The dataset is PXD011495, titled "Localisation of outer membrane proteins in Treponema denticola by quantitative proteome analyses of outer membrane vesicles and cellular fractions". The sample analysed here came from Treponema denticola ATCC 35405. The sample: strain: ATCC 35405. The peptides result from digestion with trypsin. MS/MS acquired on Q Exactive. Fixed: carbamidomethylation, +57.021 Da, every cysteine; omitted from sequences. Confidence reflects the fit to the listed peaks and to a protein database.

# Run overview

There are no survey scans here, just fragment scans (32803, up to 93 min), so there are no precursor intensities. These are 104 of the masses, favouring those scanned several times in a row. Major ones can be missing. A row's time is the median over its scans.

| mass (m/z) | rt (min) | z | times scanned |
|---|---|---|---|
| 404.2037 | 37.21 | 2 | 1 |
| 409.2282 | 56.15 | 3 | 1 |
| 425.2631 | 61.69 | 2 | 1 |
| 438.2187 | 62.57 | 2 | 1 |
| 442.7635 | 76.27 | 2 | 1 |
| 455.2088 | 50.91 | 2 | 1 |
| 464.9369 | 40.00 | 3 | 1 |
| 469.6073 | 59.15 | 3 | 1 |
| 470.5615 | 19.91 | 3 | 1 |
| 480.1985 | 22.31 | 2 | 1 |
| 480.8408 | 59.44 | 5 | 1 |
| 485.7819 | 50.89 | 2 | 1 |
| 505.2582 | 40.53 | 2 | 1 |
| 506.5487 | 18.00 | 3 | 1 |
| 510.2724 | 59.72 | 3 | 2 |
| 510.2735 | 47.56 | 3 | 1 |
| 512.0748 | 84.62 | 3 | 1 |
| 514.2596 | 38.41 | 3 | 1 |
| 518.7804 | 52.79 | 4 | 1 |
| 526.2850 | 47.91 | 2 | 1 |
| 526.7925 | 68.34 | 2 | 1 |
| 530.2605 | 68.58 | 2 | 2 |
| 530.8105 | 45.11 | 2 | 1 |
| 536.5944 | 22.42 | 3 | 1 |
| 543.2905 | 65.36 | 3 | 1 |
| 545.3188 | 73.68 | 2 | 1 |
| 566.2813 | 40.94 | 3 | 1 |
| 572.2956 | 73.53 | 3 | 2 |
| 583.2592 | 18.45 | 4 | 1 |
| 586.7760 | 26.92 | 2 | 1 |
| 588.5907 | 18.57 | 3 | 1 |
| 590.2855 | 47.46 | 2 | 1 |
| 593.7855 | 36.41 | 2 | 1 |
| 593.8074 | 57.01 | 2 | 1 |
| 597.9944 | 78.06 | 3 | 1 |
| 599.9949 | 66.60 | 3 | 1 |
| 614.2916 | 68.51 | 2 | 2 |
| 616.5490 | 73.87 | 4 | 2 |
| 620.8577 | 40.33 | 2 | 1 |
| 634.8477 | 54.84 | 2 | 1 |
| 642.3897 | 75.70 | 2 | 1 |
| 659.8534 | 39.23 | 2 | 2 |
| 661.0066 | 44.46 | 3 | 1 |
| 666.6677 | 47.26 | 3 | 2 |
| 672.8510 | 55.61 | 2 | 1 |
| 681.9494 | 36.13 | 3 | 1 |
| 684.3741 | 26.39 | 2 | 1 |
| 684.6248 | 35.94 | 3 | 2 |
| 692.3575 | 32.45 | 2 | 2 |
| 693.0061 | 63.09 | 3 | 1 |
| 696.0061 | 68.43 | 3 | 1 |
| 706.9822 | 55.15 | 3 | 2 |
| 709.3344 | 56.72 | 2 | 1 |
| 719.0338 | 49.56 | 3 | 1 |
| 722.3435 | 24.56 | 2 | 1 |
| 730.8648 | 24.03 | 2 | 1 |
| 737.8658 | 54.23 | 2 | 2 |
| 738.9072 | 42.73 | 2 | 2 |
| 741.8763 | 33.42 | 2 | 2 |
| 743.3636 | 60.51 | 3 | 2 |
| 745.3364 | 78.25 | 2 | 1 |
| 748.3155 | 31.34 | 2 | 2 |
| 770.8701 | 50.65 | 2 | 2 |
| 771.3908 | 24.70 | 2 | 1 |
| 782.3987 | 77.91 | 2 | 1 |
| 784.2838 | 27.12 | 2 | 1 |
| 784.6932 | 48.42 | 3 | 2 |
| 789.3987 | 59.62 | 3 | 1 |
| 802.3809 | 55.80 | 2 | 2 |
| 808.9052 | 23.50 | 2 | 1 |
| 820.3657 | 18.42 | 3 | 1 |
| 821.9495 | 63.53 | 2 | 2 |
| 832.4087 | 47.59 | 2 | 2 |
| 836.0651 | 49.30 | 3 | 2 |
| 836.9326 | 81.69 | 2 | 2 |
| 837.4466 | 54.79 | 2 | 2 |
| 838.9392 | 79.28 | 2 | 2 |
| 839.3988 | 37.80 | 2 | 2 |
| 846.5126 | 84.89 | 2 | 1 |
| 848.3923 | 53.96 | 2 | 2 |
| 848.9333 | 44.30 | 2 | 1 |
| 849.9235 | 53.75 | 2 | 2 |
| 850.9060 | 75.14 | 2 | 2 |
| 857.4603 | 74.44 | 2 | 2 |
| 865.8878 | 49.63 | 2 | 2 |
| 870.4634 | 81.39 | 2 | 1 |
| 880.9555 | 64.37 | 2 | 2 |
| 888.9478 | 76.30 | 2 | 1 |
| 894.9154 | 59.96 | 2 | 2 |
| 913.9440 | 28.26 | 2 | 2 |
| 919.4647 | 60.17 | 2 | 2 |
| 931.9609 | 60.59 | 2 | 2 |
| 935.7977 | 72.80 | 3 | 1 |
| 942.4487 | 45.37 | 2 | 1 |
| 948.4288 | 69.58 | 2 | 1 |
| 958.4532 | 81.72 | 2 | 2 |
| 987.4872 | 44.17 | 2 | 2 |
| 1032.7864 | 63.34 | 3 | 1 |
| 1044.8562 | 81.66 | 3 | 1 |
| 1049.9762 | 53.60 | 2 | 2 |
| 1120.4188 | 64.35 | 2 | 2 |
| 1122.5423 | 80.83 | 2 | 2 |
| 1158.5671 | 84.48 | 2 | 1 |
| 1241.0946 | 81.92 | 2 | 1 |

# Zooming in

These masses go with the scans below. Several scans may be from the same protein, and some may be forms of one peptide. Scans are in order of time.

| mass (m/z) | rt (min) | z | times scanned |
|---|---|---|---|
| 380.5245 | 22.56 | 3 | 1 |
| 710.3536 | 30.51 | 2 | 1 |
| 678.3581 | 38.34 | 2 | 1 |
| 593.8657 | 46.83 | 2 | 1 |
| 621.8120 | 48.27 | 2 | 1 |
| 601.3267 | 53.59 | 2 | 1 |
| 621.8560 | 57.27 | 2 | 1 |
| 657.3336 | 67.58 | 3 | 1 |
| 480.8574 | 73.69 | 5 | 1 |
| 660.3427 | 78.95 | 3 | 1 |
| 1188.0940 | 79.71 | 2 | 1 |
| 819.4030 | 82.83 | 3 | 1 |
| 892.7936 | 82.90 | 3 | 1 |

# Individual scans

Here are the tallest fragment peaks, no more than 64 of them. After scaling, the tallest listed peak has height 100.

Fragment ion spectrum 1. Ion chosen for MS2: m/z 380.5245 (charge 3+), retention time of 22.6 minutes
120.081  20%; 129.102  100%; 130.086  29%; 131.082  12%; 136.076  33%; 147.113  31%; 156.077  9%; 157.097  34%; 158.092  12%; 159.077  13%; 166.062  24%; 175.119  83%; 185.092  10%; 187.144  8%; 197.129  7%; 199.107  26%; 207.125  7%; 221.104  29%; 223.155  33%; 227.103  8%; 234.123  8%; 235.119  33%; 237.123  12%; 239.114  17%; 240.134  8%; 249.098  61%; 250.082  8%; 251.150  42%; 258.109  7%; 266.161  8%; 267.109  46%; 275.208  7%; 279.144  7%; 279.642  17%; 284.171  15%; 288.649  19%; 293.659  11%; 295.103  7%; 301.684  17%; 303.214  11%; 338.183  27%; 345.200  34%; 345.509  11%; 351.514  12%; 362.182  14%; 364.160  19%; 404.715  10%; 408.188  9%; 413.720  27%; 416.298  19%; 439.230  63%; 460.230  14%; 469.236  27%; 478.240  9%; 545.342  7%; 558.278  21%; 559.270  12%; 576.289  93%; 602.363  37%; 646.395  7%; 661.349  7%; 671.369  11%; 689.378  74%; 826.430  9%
Peptide call: SPEHLHTYR
Confidence in the match: high, 99%
Explained peaks: {"136.076": "imm Y", "157.097": "a2", "158.092": "y1-NH3", "175.119": "y1", "185.092": "b2", "199.107": "PE-CO internal", "221.104": "HT-H2O internal", "223.155": "HL-CO internal", "227.103": "PE internal", "239.114": "HT internal", "249.098": "EH-H2O internal", "251.150": "HL internal", "267.109": "EH internal", "279.642": "y4-H2O^2", "288.649": "y4^2", "338.183": "y2", "351.514": "y8^3", "364.160": "PEH internal", "404.715": "y6-H2O^2", "413.720": "y6^2", "439.230": "y3", "469.236": "y7-H2O^2", "478.240": "y7^2", "558.278": "y4-H2O", "576.289": "y4", "671.369": "y5-H2O", "689.378": "y5", "826.430": "y6"}

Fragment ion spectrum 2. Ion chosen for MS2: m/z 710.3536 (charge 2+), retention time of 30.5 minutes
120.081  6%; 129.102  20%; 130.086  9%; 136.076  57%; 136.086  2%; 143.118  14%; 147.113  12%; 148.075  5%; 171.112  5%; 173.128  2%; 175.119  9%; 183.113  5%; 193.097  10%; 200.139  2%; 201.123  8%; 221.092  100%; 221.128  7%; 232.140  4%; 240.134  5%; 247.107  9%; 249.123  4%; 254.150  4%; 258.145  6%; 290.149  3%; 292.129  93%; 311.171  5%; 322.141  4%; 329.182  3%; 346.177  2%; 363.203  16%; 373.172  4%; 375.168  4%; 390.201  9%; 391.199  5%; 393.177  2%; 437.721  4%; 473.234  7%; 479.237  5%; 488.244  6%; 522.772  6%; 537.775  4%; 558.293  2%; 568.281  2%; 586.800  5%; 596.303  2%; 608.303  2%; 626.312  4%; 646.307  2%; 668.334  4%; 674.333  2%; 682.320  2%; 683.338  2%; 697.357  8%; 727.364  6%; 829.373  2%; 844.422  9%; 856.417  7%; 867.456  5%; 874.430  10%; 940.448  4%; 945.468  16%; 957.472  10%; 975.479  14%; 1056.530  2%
Peptide call: unassigned

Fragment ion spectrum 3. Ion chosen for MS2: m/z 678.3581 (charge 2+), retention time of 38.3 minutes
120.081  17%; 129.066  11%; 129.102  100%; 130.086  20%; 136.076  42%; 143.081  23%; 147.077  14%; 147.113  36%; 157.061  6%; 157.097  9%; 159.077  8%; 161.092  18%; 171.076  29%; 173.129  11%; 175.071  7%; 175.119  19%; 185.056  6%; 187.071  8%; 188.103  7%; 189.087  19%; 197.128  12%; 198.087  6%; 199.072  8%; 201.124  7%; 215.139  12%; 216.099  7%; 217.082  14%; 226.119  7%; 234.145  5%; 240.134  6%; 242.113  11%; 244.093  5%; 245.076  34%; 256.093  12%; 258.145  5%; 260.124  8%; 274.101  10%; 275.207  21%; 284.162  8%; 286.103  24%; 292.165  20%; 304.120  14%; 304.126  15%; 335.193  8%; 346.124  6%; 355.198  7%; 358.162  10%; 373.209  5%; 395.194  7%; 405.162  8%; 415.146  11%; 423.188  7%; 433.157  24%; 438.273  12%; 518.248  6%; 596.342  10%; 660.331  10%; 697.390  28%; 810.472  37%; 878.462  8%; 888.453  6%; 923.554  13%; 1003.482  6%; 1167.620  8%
Peptide call: STDEIITSAYKK
Confidence in the match: high, 99%
Explained peaks: {"129.102": "y1-H2O", "130.086": "y1-NH3", "136.076": "imm Y", "147.113": "y1", "161.092": "a2", "171.076": "b2-H2O", "189.087": "b2", "242.113": "TSA-H2O internal", "260.124": "TSA internal", "275.207": "y2", "286.103": "b3-H2O", "346.124": "TDE internal", "358.162": "DEI internal", "373.209": "ITSA internal", "405.162": "a4", "415.146": "b4-H2O", "423.188": "TSAY internal", "433.157": "b4", "438.273": "y3", "596.342": "y5", "697.390": "y6", "810.472": "y7", "923.554": "y8", "1167.620": "y10"}

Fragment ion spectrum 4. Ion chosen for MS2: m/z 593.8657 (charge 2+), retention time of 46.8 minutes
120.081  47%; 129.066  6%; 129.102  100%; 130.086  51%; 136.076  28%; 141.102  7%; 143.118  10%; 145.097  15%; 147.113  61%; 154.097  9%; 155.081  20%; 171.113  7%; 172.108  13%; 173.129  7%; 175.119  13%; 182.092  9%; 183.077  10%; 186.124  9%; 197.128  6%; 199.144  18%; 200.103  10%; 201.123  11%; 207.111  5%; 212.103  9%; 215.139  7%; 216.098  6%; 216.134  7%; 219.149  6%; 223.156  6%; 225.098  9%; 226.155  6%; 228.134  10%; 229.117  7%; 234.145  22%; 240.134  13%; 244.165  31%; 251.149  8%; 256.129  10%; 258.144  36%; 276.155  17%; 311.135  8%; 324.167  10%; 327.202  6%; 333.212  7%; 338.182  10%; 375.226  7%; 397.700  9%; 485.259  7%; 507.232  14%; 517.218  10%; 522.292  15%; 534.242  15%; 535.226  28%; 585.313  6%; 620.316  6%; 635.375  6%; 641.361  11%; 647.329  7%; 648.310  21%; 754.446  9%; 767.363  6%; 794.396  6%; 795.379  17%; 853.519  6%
Peptide call: KGEINVLVVSK with an M+1 precursor
Confidence in the match: high, 99%
Explained peaks: {"129.102": "y1-H2O", "130.086": "y1-NH3", "147.113": "y1", "186.124": "b2", "216.134": "y2-H2O", "234.145": "y2", "333.212": "y3", "641.361": "b6", "754.446": "b7", "853.519": "b8"}

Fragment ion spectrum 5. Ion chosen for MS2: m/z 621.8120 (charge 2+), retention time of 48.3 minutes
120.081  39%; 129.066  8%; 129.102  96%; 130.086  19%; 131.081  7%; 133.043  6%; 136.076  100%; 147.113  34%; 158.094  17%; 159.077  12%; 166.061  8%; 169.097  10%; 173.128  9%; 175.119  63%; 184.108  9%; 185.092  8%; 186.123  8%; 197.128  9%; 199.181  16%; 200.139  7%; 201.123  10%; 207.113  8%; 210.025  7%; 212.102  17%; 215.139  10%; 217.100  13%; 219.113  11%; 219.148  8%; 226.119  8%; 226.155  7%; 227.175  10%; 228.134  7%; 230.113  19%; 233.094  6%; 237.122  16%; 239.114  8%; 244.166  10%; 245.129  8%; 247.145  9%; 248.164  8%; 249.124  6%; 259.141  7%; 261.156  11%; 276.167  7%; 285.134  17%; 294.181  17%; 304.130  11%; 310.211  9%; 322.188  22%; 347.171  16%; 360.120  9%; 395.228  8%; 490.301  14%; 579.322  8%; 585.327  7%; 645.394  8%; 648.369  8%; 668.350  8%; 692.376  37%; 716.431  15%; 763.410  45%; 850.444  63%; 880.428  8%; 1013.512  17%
Peptide call: AGTYSAAMTLTR
Confidence in the match: high, 99%
Explained peaks: {"129.066": "b2", "136.076": "imm Y", "158.094": "y1-NH3", "175.119": "y1", "212.102": "b3-H2O", "230.113": "b3", "259.141": "y2-NH3", "276.167": "y2", "304.130": "AMT internal", "490.301": "y4", "692.376": "y6", "763.410": "y7", "850.444": "y8", "1013.512": "y9"}

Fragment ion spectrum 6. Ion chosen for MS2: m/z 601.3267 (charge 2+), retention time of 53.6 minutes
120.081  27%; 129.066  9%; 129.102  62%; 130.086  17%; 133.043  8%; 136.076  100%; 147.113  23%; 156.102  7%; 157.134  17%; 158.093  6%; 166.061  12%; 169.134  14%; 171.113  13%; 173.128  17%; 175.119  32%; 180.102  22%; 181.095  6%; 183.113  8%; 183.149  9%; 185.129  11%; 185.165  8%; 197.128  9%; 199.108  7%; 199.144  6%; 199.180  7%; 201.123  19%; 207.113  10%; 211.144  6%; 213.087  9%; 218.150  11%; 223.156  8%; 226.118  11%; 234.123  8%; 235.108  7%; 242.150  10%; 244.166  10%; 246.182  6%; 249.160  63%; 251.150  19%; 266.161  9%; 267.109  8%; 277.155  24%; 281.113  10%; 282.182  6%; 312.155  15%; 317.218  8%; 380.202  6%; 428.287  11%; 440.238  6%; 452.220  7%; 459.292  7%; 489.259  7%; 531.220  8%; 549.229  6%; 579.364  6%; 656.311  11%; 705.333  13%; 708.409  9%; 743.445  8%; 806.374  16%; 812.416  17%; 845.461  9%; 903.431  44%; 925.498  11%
Peptide call: LYISTGSYAVK
Confidence in the match: high, 99%
Explained peaks: {"129.102": "y1-H2O", "130.086": "y1-NH3", "136.076": "imm Y", "147.113": "y1", "246.182": "y2", "249.160": "a2", "277.155": "b2", "317.218": "y3", "812.416": "y8", "925.498": "y9"}

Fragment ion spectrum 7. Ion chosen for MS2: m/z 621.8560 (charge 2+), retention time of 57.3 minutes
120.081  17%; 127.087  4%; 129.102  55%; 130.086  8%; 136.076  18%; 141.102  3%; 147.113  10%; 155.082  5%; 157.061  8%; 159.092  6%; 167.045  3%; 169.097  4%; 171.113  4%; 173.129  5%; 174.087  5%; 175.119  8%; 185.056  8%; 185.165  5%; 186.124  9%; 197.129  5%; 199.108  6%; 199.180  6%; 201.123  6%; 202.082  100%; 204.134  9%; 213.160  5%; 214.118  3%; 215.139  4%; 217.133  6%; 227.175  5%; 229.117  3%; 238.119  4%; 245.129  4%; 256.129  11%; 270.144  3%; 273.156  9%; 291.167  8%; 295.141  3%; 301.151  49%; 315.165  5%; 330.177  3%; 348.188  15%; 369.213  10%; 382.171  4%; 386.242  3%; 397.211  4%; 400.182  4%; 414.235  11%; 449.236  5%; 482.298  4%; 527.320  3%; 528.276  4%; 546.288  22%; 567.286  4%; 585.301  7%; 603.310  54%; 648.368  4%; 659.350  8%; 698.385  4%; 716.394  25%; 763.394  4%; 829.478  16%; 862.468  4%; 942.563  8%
Peptide call: SNVLLLGPTGSGK
Confidence in the match: high, 99%
Explained peaks: {"127.087": "GP-CO internal", "129.102": "y1-H2O", "130.086": "y1-NH3", "147.113": "y1", "155.082": "GP internal", "171.113": "LG internal", "174.087": "a2", "185.056": "b2-NH3", "185.165": "VL-CO internal", "186.124": "y2-H2O", "199.108": "PT internal", "199.180": "LL-CO internal", "202.082": "b2", "204.134": "y2", "213.160": "VL internal", "214.118": "NV internal", "227.175": "LL internal", "238.119": "GPT-H2O internal", "256.129": "GPT internal", "273.156": "a3", "291.167": "y3", "301.151": "b3", "330.177": "y4-H2O", "348.188": "y4", "369.213": "LGPT internal", "386.242": "a4", "397.211": "b4-NH3", "400.182": "PTGSG internal", "414.235": "b4", "449.236": "y5", "527.320": "b5", "528.276": "y6-H2O", "546.288": "y6", "585.301": "y7-H2O", "603.310": "y7", "698.385": "y8-H2O", "716.394": "y8", "829.478": "y9", "942.563": "y10"}

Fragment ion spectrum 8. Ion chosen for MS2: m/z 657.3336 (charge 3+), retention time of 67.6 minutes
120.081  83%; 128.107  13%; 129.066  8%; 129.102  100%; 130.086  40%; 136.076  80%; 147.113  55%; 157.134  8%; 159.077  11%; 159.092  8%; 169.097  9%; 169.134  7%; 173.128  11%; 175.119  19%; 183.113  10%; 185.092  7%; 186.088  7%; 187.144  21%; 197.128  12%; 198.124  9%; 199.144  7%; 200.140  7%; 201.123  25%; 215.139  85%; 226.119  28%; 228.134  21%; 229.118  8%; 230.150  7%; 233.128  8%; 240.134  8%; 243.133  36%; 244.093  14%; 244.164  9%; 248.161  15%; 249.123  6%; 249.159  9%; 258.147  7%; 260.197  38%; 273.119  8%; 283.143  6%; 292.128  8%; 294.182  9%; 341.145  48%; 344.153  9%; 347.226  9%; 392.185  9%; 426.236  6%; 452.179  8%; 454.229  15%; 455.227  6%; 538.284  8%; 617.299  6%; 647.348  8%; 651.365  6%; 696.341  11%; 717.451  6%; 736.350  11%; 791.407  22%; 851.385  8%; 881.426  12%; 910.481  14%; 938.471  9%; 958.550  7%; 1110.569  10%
Peptide call: IEPQDLYTKDDLYDLK with an M+1 precursor
Confidence in the match: fairly high, 90%
Explained peaks: {"129.102": "y1-H2O", "130.086": "y1-NH3", "136.076": "imm Y", "147.113": "y1", "215.139": "a2", "243.133": "b2", "260.197": "y2", "341.145": "PQD internal", "454.229": "PQDL internal", "538.284": "y4", "881.426": "y7", "1110.569": "y9"}

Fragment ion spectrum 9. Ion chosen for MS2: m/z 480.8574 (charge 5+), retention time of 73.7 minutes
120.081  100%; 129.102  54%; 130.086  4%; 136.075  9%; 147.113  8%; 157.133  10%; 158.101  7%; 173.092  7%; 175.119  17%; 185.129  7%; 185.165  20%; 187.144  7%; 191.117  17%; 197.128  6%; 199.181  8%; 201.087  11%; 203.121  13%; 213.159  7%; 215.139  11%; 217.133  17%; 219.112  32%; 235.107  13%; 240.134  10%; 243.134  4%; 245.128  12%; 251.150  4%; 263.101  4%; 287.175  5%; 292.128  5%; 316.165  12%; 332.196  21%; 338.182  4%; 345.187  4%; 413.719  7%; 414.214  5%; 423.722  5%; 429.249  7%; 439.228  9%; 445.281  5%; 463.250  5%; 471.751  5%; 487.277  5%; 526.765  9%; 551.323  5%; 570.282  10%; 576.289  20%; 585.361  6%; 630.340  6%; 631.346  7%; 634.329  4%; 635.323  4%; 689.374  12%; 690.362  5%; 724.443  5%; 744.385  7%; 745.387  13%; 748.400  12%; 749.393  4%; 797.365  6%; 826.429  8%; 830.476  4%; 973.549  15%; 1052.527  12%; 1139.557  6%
Peptide call: FALIPFAELEKSPEHLHTYR with an M+2 precursor
Confidence in the match: high, 99%
Explained peaks: {"120.081": "imm F", "136.075": "imm Y", "157.133": "AL-CO internal", "173.092": "AE-CO internal", "175.119": "y1", "185.129": "AL internal", "191.117": "a2", "201.087": "AE internal", "215.139": "EL-CO internal", "217.133": "PF-CO internal", "219.112": "b2", "243.134": "EL internal", "245.128": "PF internal", "251.150": "HL internal", "316.165": "PFA internal", "332.196": "b3", "338.182": "y2", "345.187": "y5^2", "413.719": "y6^2", "429.249": "IPFA internal", "439.228": "y3", "445.281": "b4", "526.765": "y8^2", "570.282": "y9^2", "576.289": "y4", "634.329": "y10^2", "689.374": "y5", "826.429": "y6", "1052.527": "y8", "1139.557": "y9"}

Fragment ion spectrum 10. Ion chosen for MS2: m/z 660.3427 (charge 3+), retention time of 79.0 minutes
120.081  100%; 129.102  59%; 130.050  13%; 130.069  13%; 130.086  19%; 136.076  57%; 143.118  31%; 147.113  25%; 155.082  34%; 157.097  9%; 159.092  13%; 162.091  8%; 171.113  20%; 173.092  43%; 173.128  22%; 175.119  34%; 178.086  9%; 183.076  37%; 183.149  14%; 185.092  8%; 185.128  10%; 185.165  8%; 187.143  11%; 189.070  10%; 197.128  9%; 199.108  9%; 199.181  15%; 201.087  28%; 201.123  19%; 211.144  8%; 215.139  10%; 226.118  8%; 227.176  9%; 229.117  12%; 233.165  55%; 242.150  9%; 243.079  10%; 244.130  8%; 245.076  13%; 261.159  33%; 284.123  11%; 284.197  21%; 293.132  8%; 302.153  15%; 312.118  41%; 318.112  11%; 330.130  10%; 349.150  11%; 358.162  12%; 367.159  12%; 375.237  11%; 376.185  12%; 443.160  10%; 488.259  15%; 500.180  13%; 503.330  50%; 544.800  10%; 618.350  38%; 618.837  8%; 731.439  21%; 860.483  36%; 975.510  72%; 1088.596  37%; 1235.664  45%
Peptide call: EAEMGIIFIDEIDKISR
Confidence in the match: high, 99%
Explained peaks: {"120.081": "imm F", "143.118": "GI-CO internal", "171.113": "GI internal", "173.092": "a2", "173.128": "IS-CO internal", "175.119": "y1", "183.076": "b2-H2O", "189.070": "MG internal", "199.181": "II-CO internal", "201.087": "b2", "201.123": "IS internal", "227.176": "II internal", "229.117": "ID internal", "233.165": "IF-CO internal", "244.130": "DK internal", "245.076": "DE internal", "261.159": "IF internal", "284.197": "GII internal", "302.153": "MGI internal", "312.118": "b3-H2O", "318.112": "EMG internal", "330.130": "b3", "358.162": "IDE internal", "375.237": "y3", "376.185": "FID internal", "443.160": "b4-H2O", "488.259": "y8^2", "500.180": "b5-H2O", "503.330": "y4", "544.800": "y9^2", "731.439": "y6", "860.483": "y7", "975.510": "y8", "1088.596": "y9", "1235.664": "y10"}

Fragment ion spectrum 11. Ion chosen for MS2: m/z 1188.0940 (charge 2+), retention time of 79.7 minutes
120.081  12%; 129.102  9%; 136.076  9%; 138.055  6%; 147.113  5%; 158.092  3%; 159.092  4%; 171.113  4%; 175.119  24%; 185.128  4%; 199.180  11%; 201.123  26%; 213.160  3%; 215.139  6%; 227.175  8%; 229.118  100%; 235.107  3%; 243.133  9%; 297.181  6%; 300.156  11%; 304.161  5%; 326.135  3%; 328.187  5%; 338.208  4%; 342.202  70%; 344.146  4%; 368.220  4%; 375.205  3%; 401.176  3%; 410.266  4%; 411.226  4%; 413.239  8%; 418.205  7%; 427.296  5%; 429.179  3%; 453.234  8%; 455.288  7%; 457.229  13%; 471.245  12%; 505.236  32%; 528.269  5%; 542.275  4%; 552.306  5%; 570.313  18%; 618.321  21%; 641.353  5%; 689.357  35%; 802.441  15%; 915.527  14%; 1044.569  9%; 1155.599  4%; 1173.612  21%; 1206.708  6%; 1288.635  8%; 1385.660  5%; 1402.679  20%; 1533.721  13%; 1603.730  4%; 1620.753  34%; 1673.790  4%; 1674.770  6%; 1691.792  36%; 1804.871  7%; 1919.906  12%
Peptide call: no peptide assigned

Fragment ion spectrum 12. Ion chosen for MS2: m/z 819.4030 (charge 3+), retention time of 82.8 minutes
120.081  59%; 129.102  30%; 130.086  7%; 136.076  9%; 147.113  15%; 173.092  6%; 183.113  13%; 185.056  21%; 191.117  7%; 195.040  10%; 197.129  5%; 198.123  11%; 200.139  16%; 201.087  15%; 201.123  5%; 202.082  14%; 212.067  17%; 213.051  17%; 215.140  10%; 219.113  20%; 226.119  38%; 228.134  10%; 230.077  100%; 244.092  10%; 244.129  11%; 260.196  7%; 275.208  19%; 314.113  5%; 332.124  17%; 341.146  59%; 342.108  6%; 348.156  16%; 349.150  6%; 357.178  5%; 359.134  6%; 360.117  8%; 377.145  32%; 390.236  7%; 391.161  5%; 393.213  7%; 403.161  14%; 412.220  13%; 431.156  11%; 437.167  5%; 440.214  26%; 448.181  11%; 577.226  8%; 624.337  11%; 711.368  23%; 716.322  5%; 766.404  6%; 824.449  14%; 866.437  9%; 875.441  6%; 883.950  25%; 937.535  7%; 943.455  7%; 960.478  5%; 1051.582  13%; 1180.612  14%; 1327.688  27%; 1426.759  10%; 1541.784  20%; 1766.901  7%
Peptide call: DNFAEIPQDVFENLLSSFDKK
Confidence in the match: high, 99%
Explained peaks: {"120.081": "imm F", "129.102": "y1-H2O", "130.086": "y1-NH3", "147.113": "y1", "173.092": "AE-CO internal", "183.113": "LS-H2O internal", "191.117": "FA-CO internal", "198.123": "PQ-CO internal", "200.139": "NL-CO internal", "201.087": "AE internal", "201.123": "LS internal", "202.082": "a2", "212.067": "b2-H2O", "213.051": "b2-NH3", "219.113": "FA internal", "226.119": "PQ internal", "228.134": "NL internal", "230.077": "b2", "244.092": "QD internal", "244.129": "DK internal", "275.208": "y2", "341.146": "PQD internal", "348.156": "FAE internal", "349.150": "a3", "357.178": "ENL internal", "359.134": "b3-H2O", "360.117": "b3-NH3", "377.145": "b3", "390.236": "y3", "391.161": "FEN internal", "431.156": "b4-NH3", "437.167": "SSFD internal", "440.214": "PQDV internal", "448.181": "b4", "577.226": "b5", "624.337": "y5", "711.368": "y6", "716.322": "PQDVFE internal", "824.449": "y7", "875.441": "y15-NH3^2", "883.950": "y15^2", "937.535": "y8", "1051.582": "y9", "1180.612": "y10", "1327.688": "y11", "1426.759": "y12", "1541.784": "y13", "1766.901": "y15"}

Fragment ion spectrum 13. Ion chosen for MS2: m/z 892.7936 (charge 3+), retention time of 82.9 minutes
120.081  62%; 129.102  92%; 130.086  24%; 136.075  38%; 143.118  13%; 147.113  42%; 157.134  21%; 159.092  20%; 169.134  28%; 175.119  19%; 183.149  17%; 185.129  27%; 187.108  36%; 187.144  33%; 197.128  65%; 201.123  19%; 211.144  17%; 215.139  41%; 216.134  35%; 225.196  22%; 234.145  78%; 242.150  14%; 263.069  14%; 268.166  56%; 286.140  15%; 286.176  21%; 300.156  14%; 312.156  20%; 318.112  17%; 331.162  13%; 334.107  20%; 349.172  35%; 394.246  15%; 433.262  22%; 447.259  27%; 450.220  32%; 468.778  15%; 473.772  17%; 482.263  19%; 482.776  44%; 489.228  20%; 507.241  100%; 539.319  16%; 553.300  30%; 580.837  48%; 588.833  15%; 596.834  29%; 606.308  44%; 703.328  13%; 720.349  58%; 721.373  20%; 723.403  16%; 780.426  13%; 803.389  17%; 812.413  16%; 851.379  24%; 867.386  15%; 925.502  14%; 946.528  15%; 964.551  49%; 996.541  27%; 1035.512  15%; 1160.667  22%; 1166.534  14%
Peptide call: no reliable match

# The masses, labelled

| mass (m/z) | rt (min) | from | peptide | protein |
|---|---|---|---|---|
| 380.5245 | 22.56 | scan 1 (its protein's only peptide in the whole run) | SPEHLHTYR | DNA 3'-5' helicase (Q73J55) (rests on one peptide) |
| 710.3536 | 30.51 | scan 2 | no label | - |
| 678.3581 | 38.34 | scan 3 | STDEIITSAYKK | Membrane protein, putative (Q73J70) |
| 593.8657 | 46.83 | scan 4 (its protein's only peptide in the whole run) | KGEINVLVVSK with an M+1 precursor | DNA 3'-5' helicase (Q73J55) (rests on one peptide) |
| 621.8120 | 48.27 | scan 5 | AGTYSAAMTLTR | Membrane protein, putative (Q73J70) |
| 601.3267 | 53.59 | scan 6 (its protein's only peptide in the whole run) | LYISTGSYAVK | Uncharacterized protein (Q73Q87) (rests on one peptide) |
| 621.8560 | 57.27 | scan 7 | SNVLLLGPTGSGK | clpX |
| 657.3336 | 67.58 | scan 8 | IEPQDLYTKDDLYDLK with an M+1 precursor | Membrane protein, putative (Q73J70) |
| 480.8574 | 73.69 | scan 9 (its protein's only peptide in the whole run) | FALIPFAELEKSPEHLHTYR with an M+2 precursor | DNA 3'-5' helicase (Q73J55) (rests on one peptide) |
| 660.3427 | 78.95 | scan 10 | EAEMGIIFIDEIDKISR | clpX |
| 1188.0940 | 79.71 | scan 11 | no label | - |
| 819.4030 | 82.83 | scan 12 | DNFAEIPQDVFENLLSSFDKK | Membrane protein, putative (Q73J70) |
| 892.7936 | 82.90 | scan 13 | no label | - |

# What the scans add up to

- Scans 1, 4 and 9: 3 peptides of DNA 3'-5' helicase (TDE_2721, Q73J55). These scans cover residues 29-48 and 498-508 of its 590 residues.
- Scans 3, 5, 8 and 12: 4 peptides of Membrane protein, putative (TDE_2706, Q73J70). These scans cover residues 358-369, 440-451, 469-489 and 514-529 of its 625 residues.
- Scans 7 and 10: 2 peptides of ATP-dependent Clp protease ATP-binding subunit ClpX (clpX, Q73M37). These scans cover residues 110-122 and 172-188 of its 415 residues.